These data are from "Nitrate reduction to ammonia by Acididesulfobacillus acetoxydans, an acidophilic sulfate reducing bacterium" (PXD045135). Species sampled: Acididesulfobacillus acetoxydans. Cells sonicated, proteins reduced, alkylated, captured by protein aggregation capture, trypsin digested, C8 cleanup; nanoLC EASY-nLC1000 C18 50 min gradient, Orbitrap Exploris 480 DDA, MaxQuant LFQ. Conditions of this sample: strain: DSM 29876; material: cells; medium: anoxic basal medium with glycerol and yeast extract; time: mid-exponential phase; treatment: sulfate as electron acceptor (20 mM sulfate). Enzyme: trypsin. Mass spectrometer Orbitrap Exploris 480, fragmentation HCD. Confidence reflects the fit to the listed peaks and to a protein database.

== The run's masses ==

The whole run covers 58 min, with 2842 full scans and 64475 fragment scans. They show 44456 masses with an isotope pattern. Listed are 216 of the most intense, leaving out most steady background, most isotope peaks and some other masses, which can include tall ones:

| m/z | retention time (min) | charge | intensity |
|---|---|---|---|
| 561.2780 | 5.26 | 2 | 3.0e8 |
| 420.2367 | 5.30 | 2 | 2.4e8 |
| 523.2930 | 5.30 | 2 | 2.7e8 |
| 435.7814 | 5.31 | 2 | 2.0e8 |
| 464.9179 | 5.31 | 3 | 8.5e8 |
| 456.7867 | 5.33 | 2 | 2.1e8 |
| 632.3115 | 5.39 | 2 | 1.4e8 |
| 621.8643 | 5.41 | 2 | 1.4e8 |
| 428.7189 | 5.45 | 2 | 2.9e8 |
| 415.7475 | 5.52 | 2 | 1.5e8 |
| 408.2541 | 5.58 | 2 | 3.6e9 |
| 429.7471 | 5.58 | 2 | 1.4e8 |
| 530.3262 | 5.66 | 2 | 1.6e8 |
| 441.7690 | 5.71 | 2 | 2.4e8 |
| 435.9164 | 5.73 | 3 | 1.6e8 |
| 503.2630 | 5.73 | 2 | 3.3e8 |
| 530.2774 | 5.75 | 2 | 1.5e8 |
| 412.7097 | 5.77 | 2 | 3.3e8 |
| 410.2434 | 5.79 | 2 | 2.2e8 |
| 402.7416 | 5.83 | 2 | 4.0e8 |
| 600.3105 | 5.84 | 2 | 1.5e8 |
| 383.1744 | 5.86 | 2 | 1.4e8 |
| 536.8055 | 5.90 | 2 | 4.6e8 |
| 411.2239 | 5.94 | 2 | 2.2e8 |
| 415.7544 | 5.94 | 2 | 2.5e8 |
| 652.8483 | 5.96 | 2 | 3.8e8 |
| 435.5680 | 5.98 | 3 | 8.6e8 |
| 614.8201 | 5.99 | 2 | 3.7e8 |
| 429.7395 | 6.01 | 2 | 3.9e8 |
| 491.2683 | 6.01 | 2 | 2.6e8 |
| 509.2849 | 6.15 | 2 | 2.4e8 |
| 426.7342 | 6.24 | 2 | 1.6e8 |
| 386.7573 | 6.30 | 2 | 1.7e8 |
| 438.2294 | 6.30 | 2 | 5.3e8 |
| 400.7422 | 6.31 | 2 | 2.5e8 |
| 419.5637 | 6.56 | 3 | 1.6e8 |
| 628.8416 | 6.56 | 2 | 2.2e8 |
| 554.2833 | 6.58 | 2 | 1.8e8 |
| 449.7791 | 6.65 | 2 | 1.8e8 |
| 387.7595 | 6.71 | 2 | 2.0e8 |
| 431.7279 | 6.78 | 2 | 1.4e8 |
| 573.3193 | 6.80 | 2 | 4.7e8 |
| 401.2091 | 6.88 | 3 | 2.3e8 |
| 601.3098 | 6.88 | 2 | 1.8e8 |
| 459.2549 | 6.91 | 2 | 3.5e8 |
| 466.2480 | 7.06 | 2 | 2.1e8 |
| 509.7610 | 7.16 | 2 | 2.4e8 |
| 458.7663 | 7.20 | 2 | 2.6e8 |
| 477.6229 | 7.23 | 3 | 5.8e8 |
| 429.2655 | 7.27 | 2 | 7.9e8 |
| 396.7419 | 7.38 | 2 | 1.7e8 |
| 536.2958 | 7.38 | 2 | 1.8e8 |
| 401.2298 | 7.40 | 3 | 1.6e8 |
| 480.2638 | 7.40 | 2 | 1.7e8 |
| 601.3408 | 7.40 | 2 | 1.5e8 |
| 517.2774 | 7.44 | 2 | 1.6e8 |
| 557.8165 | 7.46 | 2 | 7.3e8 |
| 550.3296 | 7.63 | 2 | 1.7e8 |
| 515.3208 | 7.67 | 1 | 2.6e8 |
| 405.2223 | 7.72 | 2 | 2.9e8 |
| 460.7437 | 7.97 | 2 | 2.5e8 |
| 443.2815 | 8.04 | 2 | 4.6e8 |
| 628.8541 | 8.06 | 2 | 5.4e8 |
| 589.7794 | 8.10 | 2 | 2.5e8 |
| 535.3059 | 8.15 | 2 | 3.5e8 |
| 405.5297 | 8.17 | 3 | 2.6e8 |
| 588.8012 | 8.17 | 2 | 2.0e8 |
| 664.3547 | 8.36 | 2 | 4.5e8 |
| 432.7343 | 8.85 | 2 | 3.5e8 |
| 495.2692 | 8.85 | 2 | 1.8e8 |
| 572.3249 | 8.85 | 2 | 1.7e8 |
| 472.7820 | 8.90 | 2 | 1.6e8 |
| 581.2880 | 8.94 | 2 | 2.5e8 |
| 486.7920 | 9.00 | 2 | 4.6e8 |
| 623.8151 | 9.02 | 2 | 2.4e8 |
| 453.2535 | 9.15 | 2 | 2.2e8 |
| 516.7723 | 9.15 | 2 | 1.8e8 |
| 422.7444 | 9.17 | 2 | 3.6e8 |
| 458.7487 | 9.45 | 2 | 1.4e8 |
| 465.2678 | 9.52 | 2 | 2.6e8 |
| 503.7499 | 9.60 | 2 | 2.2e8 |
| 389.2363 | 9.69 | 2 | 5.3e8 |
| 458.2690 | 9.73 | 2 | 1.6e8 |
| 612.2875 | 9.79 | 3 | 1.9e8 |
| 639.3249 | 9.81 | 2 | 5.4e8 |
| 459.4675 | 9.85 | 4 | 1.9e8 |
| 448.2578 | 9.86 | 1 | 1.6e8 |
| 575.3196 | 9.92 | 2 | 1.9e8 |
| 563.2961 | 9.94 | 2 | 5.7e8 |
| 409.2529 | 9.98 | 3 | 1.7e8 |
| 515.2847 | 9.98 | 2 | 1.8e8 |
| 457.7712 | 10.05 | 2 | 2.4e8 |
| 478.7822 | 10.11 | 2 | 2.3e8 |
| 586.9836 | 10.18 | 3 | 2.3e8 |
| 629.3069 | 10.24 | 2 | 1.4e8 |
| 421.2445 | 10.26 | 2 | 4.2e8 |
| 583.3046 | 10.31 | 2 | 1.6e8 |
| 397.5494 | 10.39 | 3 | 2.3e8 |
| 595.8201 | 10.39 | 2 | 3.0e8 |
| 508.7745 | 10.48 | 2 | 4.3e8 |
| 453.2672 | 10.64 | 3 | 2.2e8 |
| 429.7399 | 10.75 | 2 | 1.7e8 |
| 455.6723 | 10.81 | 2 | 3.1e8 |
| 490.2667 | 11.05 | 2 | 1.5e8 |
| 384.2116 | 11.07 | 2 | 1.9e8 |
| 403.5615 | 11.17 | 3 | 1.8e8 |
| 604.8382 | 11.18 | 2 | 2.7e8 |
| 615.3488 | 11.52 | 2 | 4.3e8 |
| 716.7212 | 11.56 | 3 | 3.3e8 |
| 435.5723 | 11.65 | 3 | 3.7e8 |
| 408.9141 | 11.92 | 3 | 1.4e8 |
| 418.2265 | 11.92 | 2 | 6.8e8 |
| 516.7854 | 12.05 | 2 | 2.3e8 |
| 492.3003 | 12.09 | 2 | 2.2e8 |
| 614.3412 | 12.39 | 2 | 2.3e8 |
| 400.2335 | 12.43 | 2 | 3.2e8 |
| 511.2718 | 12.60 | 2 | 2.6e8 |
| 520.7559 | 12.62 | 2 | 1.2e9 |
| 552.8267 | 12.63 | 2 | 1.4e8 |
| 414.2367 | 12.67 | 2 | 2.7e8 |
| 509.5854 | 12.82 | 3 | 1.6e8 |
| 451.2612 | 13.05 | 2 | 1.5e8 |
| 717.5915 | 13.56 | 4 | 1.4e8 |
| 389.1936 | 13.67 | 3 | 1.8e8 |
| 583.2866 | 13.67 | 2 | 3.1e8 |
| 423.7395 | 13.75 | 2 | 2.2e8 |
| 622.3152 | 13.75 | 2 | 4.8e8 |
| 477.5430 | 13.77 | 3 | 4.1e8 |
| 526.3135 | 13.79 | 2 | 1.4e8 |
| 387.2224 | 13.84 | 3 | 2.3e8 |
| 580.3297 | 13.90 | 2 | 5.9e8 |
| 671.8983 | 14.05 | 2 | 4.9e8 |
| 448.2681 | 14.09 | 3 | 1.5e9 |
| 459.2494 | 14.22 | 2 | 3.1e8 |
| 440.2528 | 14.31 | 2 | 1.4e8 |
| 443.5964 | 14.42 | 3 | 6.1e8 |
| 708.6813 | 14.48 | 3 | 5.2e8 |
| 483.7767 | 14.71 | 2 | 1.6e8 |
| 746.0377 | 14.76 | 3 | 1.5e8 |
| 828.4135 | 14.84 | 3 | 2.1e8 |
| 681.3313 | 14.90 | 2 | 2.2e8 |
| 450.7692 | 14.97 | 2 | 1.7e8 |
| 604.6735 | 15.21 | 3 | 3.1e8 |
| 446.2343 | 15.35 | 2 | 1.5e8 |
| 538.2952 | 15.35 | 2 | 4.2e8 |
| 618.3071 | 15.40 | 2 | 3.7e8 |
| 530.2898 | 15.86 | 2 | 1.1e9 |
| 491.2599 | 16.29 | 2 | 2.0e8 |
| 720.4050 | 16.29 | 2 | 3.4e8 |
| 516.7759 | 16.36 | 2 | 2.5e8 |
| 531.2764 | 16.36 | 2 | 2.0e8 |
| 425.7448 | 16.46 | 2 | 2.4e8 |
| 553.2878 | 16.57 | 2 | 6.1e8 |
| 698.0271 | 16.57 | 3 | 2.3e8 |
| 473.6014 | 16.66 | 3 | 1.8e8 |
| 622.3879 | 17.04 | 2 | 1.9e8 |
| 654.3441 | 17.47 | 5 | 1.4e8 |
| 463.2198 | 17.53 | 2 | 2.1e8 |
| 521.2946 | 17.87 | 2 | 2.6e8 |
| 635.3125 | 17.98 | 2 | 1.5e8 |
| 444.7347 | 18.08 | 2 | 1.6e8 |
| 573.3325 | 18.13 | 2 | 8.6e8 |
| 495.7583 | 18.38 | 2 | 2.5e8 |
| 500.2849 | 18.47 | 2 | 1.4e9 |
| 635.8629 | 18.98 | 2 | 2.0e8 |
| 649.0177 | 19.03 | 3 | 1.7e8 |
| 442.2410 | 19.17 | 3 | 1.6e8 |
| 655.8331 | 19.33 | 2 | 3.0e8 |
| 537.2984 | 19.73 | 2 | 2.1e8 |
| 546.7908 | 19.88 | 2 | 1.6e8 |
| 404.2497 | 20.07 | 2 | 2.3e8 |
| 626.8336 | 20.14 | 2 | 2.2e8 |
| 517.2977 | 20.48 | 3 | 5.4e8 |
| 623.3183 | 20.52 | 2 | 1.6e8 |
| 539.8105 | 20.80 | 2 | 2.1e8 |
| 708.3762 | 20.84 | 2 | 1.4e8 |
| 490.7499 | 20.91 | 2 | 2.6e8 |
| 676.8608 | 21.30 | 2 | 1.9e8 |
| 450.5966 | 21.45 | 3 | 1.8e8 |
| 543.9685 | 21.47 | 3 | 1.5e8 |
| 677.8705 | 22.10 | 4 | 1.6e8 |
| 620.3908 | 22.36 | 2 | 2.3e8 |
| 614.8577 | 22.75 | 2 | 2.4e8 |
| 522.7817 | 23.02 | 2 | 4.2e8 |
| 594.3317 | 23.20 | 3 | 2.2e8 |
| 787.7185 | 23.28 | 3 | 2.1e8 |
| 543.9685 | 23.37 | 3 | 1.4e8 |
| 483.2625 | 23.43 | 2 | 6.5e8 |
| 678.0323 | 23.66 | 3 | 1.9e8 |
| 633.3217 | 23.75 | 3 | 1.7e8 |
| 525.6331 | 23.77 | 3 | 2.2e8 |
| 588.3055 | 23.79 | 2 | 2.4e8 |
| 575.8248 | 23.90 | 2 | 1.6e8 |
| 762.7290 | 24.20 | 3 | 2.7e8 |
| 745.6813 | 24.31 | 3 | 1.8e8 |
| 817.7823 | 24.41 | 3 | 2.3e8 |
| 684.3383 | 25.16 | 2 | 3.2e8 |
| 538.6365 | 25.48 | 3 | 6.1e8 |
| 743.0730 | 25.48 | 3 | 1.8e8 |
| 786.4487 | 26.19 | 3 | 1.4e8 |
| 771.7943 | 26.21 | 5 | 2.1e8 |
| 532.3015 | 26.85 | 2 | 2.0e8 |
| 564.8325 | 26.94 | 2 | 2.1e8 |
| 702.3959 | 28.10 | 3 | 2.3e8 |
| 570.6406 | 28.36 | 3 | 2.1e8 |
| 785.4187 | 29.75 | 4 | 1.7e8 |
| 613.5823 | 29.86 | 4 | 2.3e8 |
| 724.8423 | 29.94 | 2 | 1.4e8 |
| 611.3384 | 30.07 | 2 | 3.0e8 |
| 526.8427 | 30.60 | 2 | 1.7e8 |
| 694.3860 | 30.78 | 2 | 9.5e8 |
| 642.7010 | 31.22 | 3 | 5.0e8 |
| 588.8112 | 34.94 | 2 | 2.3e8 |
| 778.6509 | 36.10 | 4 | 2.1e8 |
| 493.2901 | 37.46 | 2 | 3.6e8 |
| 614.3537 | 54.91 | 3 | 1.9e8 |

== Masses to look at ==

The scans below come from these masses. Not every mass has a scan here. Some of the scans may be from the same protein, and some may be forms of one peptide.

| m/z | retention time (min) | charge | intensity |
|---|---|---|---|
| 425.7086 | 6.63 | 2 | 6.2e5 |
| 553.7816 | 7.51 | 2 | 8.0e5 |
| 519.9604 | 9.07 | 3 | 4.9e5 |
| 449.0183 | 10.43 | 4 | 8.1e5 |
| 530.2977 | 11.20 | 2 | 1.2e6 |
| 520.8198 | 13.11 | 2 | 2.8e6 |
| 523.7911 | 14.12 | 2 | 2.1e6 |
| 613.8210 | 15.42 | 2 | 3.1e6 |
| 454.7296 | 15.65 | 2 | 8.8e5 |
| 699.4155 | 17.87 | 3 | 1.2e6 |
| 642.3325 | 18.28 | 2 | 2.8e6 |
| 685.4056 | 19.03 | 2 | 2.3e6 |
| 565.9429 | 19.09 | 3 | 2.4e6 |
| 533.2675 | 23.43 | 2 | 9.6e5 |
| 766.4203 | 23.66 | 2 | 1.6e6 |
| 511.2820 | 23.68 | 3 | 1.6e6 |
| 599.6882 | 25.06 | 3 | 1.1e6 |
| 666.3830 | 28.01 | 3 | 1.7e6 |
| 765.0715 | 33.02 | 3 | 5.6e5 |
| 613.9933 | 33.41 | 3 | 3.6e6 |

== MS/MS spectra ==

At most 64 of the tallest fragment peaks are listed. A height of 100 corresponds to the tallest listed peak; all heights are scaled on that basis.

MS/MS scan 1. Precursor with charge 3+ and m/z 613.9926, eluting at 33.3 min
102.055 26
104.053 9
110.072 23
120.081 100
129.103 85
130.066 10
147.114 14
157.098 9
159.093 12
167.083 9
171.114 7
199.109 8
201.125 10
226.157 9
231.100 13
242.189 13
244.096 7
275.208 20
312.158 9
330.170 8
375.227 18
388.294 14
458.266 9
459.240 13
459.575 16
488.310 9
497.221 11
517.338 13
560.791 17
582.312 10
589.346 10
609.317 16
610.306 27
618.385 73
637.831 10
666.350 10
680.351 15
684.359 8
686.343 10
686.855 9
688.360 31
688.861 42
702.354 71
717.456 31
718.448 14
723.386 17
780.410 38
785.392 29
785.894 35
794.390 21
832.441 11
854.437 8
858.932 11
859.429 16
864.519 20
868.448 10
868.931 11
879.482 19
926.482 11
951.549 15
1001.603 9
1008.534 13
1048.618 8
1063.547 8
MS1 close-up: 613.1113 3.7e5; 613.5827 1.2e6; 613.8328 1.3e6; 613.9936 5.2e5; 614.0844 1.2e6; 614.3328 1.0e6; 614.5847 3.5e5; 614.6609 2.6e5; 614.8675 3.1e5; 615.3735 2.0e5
Peptide matches:
  MLDHLIGVENETLKDL - 99%
Fragment assignments:
102.055 → E immonium
104.053 → M immonium
110.072 → H immonium
375.227 → y3
488.310 → y4
497.221 → b4
582.312 → a5
610.306 → b5
723.386 → b6
780.410 → b7
832.441 → y7
879.482 → b8
1008.534 → b9
Probably mixed in: TPKLDELEHGPWPSFVTEIKK, 4+, precursor 613.58. Ions: y1 147.114, b2 199.109, y2 275.208, y3 388.294, y4 517.338, y5 618.385, b6 684.359, y6 717.456, y7 864.519, b8 926.482, y8 951.549, b9 1063.547

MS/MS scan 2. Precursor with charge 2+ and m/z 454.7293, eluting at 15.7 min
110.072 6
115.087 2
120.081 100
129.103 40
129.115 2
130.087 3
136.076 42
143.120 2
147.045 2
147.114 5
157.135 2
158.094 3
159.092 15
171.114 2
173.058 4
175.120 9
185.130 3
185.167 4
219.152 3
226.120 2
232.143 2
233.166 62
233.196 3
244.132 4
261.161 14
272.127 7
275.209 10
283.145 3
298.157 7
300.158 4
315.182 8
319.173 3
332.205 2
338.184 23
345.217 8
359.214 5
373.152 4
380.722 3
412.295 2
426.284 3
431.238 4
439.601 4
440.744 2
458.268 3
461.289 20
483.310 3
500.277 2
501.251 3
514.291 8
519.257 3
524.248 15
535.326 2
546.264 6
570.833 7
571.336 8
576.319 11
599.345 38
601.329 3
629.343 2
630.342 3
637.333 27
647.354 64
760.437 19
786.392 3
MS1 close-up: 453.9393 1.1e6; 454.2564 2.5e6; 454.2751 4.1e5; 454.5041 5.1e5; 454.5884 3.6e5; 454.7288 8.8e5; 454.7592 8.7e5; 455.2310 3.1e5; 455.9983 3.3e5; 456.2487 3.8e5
Peptide matches:
  DGVIADYR - 95%
Fragment assignments:
129.115 → R immonium
136.076 → Y immonium
158.094 → y1-NH3
173.058 → b2
175.120 → y1
244.132 → a3
272.127 → b3
319.173 → y5²⁺
338.184 → y2
524.248 → y4
637.333 → y5
Probably mixed in: FLADWKK, 2+, precursor 454.26. Ions: y1 147.114, b2 261.161, y2 275.209, y3 461.289, y4 576.319, y5 647.354, y6 760.437

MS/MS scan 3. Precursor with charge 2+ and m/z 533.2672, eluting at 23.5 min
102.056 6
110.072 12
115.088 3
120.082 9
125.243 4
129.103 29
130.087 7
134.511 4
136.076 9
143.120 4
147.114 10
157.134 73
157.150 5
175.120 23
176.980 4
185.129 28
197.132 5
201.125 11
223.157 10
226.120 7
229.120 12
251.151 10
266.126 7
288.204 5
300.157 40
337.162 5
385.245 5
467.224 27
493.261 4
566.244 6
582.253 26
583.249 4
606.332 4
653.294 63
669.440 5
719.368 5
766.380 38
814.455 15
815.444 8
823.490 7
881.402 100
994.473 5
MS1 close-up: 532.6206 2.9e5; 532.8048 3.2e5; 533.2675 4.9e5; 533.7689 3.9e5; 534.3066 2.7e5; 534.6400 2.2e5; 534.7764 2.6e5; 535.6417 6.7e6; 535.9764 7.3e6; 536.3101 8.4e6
Peptide matches:
  ALDLADYER - 99%
Fragment assignments:
102.056 → E immonium
136.076 → Y immonium
157.134 → a2
175.120 → y1
185.129 → b2
201.125 → int LD-CO
229.120 → int LD
300.157 → b3
467.224 → y3
582.253 → y4
653.294 → y5
766.380 → y6
881.402 → y7

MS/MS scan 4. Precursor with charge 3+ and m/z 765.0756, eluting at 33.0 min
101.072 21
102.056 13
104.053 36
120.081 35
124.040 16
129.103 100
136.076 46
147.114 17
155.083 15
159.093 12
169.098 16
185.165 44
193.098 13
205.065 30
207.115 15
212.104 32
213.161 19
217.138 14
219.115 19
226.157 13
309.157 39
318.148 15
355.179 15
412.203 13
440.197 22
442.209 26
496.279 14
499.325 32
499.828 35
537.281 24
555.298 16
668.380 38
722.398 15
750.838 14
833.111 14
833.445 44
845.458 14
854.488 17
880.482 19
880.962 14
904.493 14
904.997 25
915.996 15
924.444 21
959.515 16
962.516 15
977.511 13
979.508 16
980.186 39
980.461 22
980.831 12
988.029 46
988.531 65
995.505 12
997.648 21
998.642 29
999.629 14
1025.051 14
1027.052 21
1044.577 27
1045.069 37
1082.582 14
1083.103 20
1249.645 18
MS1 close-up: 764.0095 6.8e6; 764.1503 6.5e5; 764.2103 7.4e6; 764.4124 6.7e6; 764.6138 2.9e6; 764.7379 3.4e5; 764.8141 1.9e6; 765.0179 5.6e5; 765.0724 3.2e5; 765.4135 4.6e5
Peptide matches: unknown

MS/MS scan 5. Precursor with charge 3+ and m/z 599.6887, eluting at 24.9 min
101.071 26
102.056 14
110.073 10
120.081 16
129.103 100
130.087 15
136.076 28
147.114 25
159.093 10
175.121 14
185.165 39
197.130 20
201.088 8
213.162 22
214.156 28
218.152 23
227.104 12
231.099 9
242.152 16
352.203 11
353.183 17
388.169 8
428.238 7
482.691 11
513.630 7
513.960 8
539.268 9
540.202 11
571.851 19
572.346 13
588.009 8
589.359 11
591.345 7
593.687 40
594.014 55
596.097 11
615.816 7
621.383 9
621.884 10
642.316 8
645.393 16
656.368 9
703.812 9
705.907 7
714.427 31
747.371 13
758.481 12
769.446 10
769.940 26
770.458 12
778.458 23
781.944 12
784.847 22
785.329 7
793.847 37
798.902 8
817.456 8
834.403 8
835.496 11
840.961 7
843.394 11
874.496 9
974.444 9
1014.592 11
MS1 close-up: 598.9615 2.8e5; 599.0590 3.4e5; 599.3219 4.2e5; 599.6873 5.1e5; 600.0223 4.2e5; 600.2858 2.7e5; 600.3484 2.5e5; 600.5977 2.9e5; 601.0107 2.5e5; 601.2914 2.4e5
Peptide matches:
  QLQWVKQQLAKVEAK - 99%
Fragment assignments:
101.071 → a1
102.056 → E immonium
129.103 → y1-H2O
130.087 → y1-NH3
147.114 → y1
159.093 → W immonium
201.088 → int EA
214.156 → a2
218.152 → y2
242.152 → b2
352.203 → b3-H2O
353.183 → b3-NH3
539.268 → b4-NH3
571.851 → y10²⁺
593.687 → prec-H2O³⁺
594.014 → prec-NH3³⁺
621.383 → y11²⁺
621.884 → y11²⁺ isotope
645.393 → y6
705.907 → y12-NH3²⁺
714.427 → y12²⁺
758.481 → y7
769.446 → y13-H2O²⁺
769.940 → y13-NH3²⁺
778.458 → y13²⁺
781.944 → b13-NH3²⁺
817.456 → b14-NH3²⁺
1014.592 → y9

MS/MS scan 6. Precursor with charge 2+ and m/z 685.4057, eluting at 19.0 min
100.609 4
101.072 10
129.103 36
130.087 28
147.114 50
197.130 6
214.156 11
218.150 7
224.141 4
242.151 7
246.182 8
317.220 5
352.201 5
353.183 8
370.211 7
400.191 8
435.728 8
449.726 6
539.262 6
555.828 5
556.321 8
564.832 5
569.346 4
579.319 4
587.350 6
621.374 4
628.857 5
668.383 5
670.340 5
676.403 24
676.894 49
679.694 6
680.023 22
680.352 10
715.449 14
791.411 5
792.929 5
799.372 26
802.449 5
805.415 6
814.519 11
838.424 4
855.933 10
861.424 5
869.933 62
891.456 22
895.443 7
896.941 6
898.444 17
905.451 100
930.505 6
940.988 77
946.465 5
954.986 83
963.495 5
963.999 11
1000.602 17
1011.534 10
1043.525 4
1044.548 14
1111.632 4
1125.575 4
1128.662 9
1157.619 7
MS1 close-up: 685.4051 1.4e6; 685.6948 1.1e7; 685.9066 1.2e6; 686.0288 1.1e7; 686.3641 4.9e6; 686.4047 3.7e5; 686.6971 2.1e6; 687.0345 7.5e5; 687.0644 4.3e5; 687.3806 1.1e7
Relative to scan 5, this peptide measures about 427.25 Da lighter. Recurring here: that scan's b2, y1 and y2. Moved by the same mass, divided by the ion's charge: scan 5's y9 to 587.350 (y5 here), y13²⁺ to 564.832 (y9²⁺ here).
Peptide matches:
  QLQWVKQQLAK - 99%
Fragment assignments:
101.072 → a1
129.103 → y1-H2O
130.087 → y1-NH3
147.114 → y1
214.156 → a2
218.150 → y2
224.141 → b2-H2O
242.151 → b2
352.201 → b3-H2O
353.183 → b3-NH3
370.211 → b3
539.262 → b4-NH3
556.321 → y9-NH3²⁺
564.832 → y9²⁺
587.350 → y5
621.374 → y10²⁺
676.403 → prec-H2O²⁺
676.894 → prec-NH3²⁺
715.449 → y6
814.519 → y7
1000.602 → y8
1111.632 → y9-NH3
1128.662 → y9

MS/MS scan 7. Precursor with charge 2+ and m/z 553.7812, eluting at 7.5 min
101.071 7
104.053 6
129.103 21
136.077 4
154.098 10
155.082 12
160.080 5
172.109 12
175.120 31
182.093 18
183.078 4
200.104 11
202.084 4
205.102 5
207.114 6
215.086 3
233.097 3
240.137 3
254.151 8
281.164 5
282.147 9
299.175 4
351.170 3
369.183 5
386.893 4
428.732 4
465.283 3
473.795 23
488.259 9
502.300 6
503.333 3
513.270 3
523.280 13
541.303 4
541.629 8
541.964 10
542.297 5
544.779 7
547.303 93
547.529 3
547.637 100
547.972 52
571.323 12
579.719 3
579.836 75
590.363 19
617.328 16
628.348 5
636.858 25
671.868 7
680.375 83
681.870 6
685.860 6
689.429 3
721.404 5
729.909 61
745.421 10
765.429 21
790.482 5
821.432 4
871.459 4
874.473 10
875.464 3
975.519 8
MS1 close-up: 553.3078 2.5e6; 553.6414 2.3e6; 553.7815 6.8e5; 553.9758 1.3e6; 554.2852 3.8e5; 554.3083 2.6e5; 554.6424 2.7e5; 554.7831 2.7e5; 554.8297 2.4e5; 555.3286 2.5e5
Peptide matches:
  MTEKDVVER - 90%
Fragment assignments:
104.053 → M immonium
175.120 → y1
205.102 → a2
215.086 → b2-H2O
233.097 → b2
428.732 → y7-H2O²⁺
488.259 → y8²⁺
502.300 → y4
544.779 → prec-H2O²⁺
617.328 → y5
745.421 → y6
874.473 → y7
975.519 → y8
Probably mixed in: QAVSNPDRTVSSIKR, 3+, precursor 553.31. Ions: b2 200.104, b3 299.175, y4 503.333, y5 590.363, y6 689.429, y7 790.482

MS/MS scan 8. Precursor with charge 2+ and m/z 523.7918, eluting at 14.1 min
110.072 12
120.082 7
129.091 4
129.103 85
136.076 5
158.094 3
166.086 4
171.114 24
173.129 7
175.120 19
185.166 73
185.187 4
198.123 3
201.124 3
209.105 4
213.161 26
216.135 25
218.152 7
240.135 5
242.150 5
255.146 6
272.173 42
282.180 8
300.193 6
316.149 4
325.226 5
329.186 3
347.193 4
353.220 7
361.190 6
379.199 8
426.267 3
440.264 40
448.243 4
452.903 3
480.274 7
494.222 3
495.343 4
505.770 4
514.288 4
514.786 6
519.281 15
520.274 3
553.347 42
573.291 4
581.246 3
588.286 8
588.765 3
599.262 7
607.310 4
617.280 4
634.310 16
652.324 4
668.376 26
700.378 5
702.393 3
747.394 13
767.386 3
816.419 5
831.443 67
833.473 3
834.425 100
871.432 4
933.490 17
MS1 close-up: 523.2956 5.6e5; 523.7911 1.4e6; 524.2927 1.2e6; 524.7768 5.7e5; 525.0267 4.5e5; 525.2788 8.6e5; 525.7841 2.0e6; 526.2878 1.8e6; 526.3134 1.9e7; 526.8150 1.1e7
Peptide matches:
  IVSLDATEAK - 99%
Fragment assignments:
129.103 → y1-H2O
185.166 → a2
201.124 → y2-NH3
213.161 → b2
218.152 → y2
282.180 → b3-H2O
300.193 → b3
329.186 → y3-H2O
347.193 → y3
448.243 → y4
514.786 → prec-H2O²⁺
519.281 → y5
617.280 → y6-NH3
634.310 → y6
747.394 → y7
816.419 → y8-H2O
834.425 → y8
933.490 → y9

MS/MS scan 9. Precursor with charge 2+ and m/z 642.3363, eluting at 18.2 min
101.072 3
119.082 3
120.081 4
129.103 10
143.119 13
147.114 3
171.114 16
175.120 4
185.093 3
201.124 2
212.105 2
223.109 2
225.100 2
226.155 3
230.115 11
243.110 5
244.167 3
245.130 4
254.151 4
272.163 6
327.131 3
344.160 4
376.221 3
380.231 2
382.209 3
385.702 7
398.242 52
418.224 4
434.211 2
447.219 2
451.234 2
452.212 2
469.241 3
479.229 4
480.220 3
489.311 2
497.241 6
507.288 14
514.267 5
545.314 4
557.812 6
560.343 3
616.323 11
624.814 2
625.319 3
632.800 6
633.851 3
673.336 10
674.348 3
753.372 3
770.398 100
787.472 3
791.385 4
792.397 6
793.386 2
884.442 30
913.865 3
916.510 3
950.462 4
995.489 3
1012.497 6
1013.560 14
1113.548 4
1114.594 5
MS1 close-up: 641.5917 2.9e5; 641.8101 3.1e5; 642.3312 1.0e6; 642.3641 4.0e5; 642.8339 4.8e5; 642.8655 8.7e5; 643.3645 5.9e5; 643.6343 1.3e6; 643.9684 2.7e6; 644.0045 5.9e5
Peptide matches:
  GLTQNPGPTGWR - 99%
Fragment assignments:
101.072 → Q immonium
143.119 → a2
171.114 → b2
175.120 → y1
212.105 → int NP
230.115 → int TQ
243.110 → int QN
244.167 → a3
254.151 → b3-H2O
272.163 → b3
344.160 → int TQN
382.209 → b4-H2O
385.702 → y7²⁺
418.224 → y3
434.211 → y8-NH3²⁺
497.241 → b5-NH3
514.267 → b5
616.323 → y5
673.336 → y6
753.372 → y7-NH3
770.398 → y7
884.442 → y8
1012.497 → y9
1113.548 → y10
Probably mixed in: AVTPENLAITQK, 2+, precursor 642.86. Ions: y1 147.114, y3 376.221, y5 560.343, y7 787.472, y8 916.510

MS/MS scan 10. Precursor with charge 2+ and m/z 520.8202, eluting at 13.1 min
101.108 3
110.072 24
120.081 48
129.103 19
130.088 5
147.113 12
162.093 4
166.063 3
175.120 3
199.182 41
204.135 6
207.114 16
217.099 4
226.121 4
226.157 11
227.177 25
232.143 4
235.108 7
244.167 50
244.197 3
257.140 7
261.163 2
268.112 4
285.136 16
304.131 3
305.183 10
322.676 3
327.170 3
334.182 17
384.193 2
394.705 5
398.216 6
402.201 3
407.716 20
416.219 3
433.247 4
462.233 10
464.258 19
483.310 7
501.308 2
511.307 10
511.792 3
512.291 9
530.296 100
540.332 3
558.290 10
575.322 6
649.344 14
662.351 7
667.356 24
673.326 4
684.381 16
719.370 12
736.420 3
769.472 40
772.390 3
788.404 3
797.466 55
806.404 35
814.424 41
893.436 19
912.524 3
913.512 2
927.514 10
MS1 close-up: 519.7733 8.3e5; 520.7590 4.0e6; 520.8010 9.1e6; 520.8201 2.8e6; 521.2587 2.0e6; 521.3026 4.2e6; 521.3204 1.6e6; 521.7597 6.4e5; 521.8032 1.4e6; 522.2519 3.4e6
Peptide matches:
  GRNLVSGLPK - 90%
Fragment assignments:
101.108 → K immonium
129.103 → y1-H2O
130.088 → y1-NH3
147.113 → y1
226.157 → y2-H2O
244.167 → y2
334.182 → b7-NH3²⁺
483.310 → int RNLV
501.308 → y5
540.332 → b5
667.356 → b7-NH3
684.381 → b7
769.472 → a8
797.466 → b8
Probably mixed in: FSSGSLTEGR, 2+, precursor 520.76. Ions: y1 175.120, y2 232.143, b2 235.108, y4 462.233, y5 575.322, y6 662.351, y7 719.370, y8 806.404, y9 893.436

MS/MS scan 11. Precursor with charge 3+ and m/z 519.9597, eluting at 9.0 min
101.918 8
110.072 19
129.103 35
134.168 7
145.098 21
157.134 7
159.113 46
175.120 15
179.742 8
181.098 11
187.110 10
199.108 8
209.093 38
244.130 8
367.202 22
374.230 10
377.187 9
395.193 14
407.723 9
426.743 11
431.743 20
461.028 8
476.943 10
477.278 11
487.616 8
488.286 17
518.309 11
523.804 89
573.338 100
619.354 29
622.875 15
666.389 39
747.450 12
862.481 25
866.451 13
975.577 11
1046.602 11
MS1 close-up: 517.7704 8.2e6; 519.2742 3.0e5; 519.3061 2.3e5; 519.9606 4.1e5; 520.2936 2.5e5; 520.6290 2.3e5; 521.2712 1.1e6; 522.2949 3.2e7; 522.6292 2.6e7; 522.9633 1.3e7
Peptide matches:
  EPSVVAIDKTTNKR - 99%
Fragment assignments:
159.113 → int SV-CO
175.120 → y1
187.110 → int SV
199.108 → a2
209.093 → b2-H2O
244.130 → int DK
374.230 → y6²⁺
395.193 → b4-H2O
431.743 → y7²⁺
476.943 → y13³⁺
477.278 → y13³⁺ isotope
488.286 → y8²⁺
518.309 → y4
523.804 → y9²⁺
573.338 → y10²⁺
619.354 → y5
622.875 → y11²⁺
666.389 → y12²⁺
747.450 → y6
862.481 → y7
1046.602 → y9

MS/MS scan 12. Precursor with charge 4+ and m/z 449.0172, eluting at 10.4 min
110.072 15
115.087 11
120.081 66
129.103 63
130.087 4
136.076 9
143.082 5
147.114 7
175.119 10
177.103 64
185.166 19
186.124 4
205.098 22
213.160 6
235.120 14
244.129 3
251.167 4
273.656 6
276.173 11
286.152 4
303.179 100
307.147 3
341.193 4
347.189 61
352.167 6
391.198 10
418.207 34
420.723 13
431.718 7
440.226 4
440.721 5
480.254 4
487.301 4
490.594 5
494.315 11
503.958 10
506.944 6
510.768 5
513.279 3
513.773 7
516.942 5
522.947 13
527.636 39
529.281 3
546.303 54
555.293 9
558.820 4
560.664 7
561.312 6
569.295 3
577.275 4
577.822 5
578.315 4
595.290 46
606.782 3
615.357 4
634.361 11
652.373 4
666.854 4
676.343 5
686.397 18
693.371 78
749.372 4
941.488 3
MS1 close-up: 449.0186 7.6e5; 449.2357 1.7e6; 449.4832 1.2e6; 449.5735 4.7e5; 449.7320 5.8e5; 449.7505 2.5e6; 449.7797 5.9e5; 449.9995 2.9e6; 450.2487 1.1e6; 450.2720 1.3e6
Peptide matches:
  LVAGGKLKPGDRLPSER - 90%
Fragment assignments:
175.119 → y1
185.166 → a2
213.160 → b2
286.152 → y2-H2O
391.198 → y3
503.958 → y14³⁺
513.773 → y9²⁺
527.636 → y15³⁺
560.664 → y16³⁺
577.822 → y10²⁺
634.361 → y11²⁺
Probably mixed in: GFFKDQR, 2+, precursor 449.24. Ions: b2 205.098, y2 303.179, b3 352.167, y3 418.207, y4 546.303, b5 595.290, y5 693.371

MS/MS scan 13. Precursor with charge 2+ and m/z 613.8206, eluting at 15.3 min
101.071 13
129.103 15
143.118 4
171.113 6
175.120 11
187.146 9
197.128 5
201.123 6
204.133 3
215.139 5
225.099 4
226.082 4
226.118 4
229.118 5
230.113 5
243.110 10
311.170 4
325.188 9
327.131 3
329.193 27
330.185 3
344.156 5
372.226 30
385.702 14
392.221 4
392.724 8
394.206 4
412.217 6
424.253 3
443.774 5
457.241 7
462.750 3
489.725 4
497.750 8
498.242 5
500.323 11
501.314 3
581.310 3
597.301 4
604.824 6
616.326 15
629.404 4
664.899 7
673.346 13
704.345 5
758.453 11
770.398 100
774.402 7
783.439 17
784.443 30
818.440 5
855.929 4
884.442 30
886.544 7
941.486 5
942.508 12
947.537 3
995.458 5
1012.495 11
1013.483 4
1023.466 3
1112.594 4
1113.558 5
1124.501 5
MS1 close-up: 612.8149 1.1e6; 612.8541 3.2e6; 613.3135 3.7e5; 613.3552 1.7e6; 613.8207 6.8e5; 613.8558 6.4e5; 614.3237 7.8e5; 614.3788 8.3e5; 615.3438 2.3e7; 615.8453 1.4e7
Relative to scan 9, this peptide measures about 57.03 Da lighter. Recurring here: that scan's y1, y5, y6, y7, y7²⁺, y8, y9 and y10. Moved by the same mass: scan 9's b3 to 215.139 (b2 here), b5 to 457.241 (b4 here).
Peptide matches:
  LTQNPGPTGWR - 99%
Fragment assignments:
101.071 → Q immonium
175.120 → y1
187.146 → a2
197.128 → b2-H2O
215.139 → b2
230.113 → int TQ
243.110 → int QN
325.188 → b3-H2O
344.156 → int TQN
385.702 → y7²⁺
457.241 → b4
497.750 → y9-H2O²⁺
498.242 → y9-NH3²⁺
604.824 → prec-H2O²⁺
616.326 → y5
673.346 → y6
770.398 → y7
884.442 → y8
1012.495 → y9
1113.558 → y10

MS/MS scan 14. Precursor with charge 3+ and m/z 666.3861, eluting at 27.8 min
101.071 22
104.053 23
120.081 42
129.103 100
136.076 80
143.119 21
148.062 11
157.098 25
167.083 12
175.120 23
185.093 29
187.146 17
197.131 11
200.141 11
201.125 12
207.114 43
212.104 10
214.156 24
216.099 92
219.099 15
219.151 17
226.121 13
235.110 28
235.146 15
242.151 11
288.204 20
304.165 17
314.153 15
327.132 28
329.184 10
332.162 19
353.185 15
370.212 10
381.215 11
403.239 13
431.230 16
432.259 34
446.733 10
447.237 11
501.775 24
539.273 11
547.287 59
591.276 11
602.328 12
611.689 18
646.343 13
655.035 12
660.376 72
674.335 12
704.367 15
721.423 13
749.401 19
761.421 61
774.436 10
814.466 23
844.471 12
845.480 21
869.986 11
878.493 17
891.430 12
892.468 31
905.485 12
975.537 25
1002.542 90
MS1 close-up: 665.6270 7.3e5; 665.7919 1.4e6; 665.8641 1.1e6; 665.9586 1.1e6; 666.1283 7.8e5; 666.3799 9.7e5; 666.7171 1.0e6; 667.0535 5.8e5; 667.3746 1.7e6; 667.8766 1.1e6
Relative to scan 5, this peptide measures about 200.09 Da heavier. The peaks in common include scan 5's b2. Shifted by that mass, divided by the ion's charge: that scan's y6 to 845.480 (y8 here), y11²⁺ to 721.423 (y13²⁺ here), y12²⁺ to 814.466 (y14²⁺ here), y13²⁺ to 878.493 (y15²⁺ here).
Peptide matches:
  QLQWVKQQLAKVEAKAE - 90%
Fragment assignments:
101.071 → a1
148.062 → y1
214.156 → a2
219.099 → y2
242.151 → b2
329.184 → y3-H2O
353.185 → b3-NH3
370.212 → b3
539.273 → b4-NH3
646.343 → y6
660.376 → prec-H2O³⁺
721.423 → y13²⁺
774.436 → y7
814.466 → y14²⁺
845.480 → y8
869.986 → y15-NH3²⁺
878.493 → y15²⁺

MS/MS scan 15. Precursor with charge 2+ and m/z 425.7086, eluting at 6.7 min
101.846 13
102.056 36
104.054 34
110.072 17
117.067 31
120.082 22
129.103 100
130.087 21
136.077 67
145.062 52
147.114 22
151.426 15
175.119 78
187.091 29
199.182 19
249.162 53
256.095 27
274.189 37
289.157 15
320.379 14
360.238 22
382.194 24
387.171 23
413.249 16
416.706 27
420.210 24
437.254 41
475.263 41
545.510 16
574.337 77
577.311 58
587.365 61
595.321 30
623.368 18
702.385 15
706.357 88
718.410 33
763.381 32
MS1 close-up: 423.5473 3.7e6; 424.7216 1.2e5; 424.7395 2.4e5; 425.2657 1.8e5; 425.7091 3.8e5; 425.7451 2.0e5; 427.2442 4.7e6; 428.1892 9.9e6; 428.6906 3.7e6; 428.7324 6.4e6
Peptide matches:
  SGEGT[Dehydrated]YVR - 75%
  SGE[Dehydrated]GTYVR - 15%
Fragment assignments under the best match:
102.056 → E immonium
117.067 → a2
136.077 → Y immonium
145.062 → b2
175.119 → y1
256.095 → b3-H2O
274.189 → y2
289.157 → y5²⁺
382.194 → y7²⁺
416.706 → prec-H2O²⁺
437.254 → y3
577.311 → y5
706.357 → y6
763.381 → y7

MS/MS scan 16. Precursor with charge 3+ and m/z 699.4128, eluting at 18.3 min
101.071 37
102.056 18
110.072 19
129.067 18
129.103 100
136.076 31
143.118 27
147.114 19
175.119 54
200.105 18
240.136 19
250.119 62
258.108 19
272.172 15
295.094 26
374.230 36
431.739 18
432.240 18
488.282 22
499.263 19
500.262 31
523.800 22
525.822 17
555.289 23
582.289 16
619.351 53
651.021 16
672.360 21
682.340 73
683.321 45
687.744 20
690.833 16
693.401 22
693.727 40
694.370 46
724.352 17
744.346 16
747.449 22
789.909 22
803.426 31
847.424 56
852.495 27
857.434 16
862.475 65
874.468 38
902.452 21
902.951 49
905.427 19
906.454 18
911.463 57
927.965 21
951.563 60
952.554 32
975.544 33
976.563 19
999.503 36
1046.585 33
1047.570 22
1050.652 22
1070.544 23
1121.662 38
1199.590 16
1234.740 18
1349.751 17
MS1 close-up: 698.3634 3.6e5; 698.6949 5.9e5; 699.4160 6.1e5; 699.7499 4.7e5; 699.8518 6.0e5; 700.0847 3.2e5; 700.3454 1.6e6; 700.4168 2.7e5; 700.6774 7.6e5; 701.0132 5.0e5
Against scan 11, this peptide measures about 538.36 Da heavier. The peaks in common include scan 11's y5, y6, y6²⁺, y7, y7²⁺, y8²⁺, y9 and y9²⁺.
Peptide matches:
  GIVLREPSVVAIDKTTNKR - 90%
Fragment assignments:
102.056 → E immonium
143.118 → a2
175.119 → y1
374.230 → y6²⁺
431.739 → y7²⁺
432.240 → y7²⁺ isotope
488.282 → y8²⁺
523.800 → y9²⁺
525.822 → b10²⁺
619.351 → y5
693.401 → prec-H2O³⁺
693.727 → prec-NH3³⁺
747.449 → y6
852.495 → b8
862.475 → y7
951.563 → b9
952.554 → b18-H2O²⁺
975.544 → y8
1046.585 → y9
1121.662 → b11
1234.740 → b12

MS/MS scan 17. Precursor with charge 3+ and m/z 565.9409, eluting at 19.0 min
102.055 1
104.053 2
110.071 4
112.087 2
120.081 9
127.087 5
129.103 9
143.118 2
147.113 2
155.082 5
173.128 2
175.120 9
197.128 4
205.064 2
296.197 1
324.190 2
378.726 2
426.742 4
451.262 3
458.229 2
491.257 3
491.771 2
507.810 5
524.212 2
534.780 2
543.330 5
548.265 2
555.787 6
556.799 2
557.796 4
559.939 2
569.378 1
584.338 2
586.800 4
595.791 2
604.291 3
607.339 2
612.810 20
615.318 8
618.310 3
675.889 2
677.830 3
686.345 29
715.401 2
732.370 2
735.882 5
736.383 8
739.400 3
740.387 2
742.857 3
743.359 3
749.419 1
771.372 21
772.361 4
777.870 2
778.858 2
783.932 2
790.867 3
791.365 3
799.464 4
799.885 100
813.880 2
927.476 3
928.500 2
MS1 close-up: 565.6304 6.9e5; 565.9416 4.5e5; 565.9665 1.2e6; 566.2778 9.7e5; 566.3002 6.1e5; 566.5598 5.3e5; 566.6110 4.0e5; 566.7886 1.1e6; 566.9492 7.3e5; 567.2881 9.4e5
Peptide matches:
  PGGDGT[Dehydrated]GPMGMGPLTGRR - 25%
  PGGD[Dehydrated]GTGPMGMGPLTGRR - 15%
  another sequence or form - 60%
Fragment assignments under the best match:
104.053 → M immonium
112.087 → R-NH3 immonium
127.087 → a2
155.082 → b2
175.120 → y1
378.726 → y7²⁺
524.212 → b7
559.939 → prec-H2O³⁺
615.318 → y12²⁺
742.857 → y15²⁺
743.359 → y15²⁺ isotope
771.372 → y16²⁺
791.365 → y17-NH3²⁺
799.885 → y17²⁺

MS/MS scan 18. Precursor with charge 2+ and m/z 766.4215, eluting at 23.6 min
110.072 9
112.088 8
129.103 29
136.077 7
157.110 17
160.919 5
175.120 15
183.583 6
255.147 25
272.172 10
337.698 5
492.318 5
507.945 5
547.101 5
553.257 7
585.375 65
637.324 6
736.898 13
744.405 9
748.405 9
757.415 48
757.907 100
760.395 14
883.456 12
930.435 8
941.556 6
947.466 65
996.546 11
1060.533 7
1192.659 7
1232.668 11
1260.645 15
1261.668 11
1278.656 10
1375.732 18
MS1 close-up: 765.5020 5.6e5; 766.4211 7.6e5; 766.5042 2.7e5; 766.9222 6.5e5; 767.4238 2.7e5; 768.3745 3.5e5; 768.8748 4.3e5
Peptide matches:
  RPSYSLQDITVPR - 99%
Fragment assignments:
112.088 → R-NH3 immonium
136.077 → Y immonium
157.110 → y1-H2O
175.120 → y1
255.147 → y2-NH3
272.172 → y2
585.375 → y5
757.415 → prec-H2O²⁺
757.907 → prec-NH3²⁺
930.435 → b8-NH3
941.556 → y8
947.466 → b8
1060.533 → b9
1232.668 → a11
1260.645 → b11
1261.668 → y11-NH3
1278.656 → y11
1375.732 → y12

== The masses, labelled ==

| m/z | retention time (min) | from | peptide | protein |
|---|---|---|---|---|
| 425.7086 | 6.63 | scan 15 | SGEGT[Dehydrated]YVR (site uncertain) | GntR bacterial regulatory protein HTH signature (A0A8S0WGP5) |
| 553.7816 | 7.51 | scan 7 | MTEKDVVER | CO dehydrogenase flavoprotein-like, FAD-binding, subdomain 2 (A0A8S0WDR4) |
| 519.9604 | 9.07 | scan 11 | EPSVVAIDKTTNKR | mreB |
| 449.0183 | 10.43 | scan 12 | LVAGGKLKPGDRLPSER | GntR bacterial regulatory protein HTH signature (A0A8S0WGP5) |
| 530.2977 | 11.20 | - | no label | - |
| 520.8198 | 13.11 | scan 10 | GRNLVSGLPK | mreB |
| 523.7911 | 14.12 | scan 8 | IVSLDATEAK | Aldehyde oxidase and xanthine dehydrogenase, a/b hammerhead domain protein (A0A8S0VWM6) |
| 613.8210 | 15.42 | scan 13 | LTQNPGPTGWR | ABC transporter periplasmic binding domain protein (A0A8S0WE90) |
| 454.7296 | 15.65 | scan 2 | DGVIADYR | mreB |
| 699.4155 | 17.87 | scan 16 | GIVLREPSVVAIDKTTNKR | mreB |
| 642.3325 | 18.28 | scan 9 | GLTQNPGPTGWR | ABC transporter periplasmic binding domain protein (A0A8S0WE90) |
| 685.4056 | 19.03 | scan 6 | QLQWVKQQLAK | DUF5320 domain-containing protein (A0A8S0W841) |
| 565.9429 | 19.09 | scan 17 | PGGDGT[Dehydrated]GPMGMGPLTGRR (only a guess) | DUF5320 domain-containing protein (A0A8S0W841), if the peptide is right |
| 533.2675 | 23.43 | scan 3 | ALDLADYER | Aldehyde oxidase and xanthine dehydrogenase, a/b hammerhead domain protein (A0A8S0VWM6) |
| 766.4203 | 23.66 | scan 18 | RPSYSLQDITVPR | CO dehydrogenase flavoprotein-like, FAD-binding, subdomain 2 (A0A8S0WDR4) |
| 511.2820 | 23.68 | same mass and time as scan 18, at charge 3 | RPSYSLQDITVPR | CO dehydrogenase flavoprotein-like, FAD-binding, subdomain 2 (A0A8S0WDR4) |
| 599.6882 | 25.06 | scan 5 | QLQWVKQQLAKVEAK | DUF5320 domain-containing protein (A0A8S0W841) |
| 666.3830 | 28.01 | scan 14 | QLQWVKQQLAKVEAKAE | DUF5320 domain-containing protein (A0A8S0W841) |
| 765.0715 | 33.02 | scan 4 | no label | - |
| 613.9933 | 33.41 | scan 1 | MLDHLIGVENETLKDL | GntR bacterial regulatory protein HTH signature (A0A8S0WGP5) |

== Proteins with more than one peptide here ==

- Scans 1, 12 and 15: 3 peptides of GntR bacterial regulatory protein HTH signature (DEACI_2580, A0A8S0WGP5). These scans cover residues 25-41, 71-78 and 222-237 of its 237 residues.
- Scans 2, 10, 11 and 16: 4 peptides of Cell shape-determining protein MreB (mreB, A0A8S0W6C3). These scans cover residues 44-62, 88-95 and 250-259 of its 350 residues.
- Scans 3 and 8: 2 peptides of Aldehyde oxidase and xanthine dehydrogenase, a/b hammerhead domain protein (DEACI_1361, A0A8S0VWM6). These scans cover residues 45-54 and 407-415 of its 752 residues.
- Scans 5, 6 and 14: 3 peptides of DUF5320 domain-containing protein (DEACI_2116, A0A8S0W841). These scans cover residues 91-107 of its 107 residues. Scan 17 may belong here too.
- Scans 7 and 18: 2 peptides of CO dehydrogenase flavoprotein-like, FAD-binding, subdomain 2 (DEACI_0105, A0A8S0WDR4). These scans cover residues 1-9 and 333-345 of its 459 residues.
- Scans 9 and 13: 2 peptides of ABC transporter periplasmic binding domain protein (DEACI_0588, A0A8S0WE90). These scans cover residues 32-43 of its 370 residues.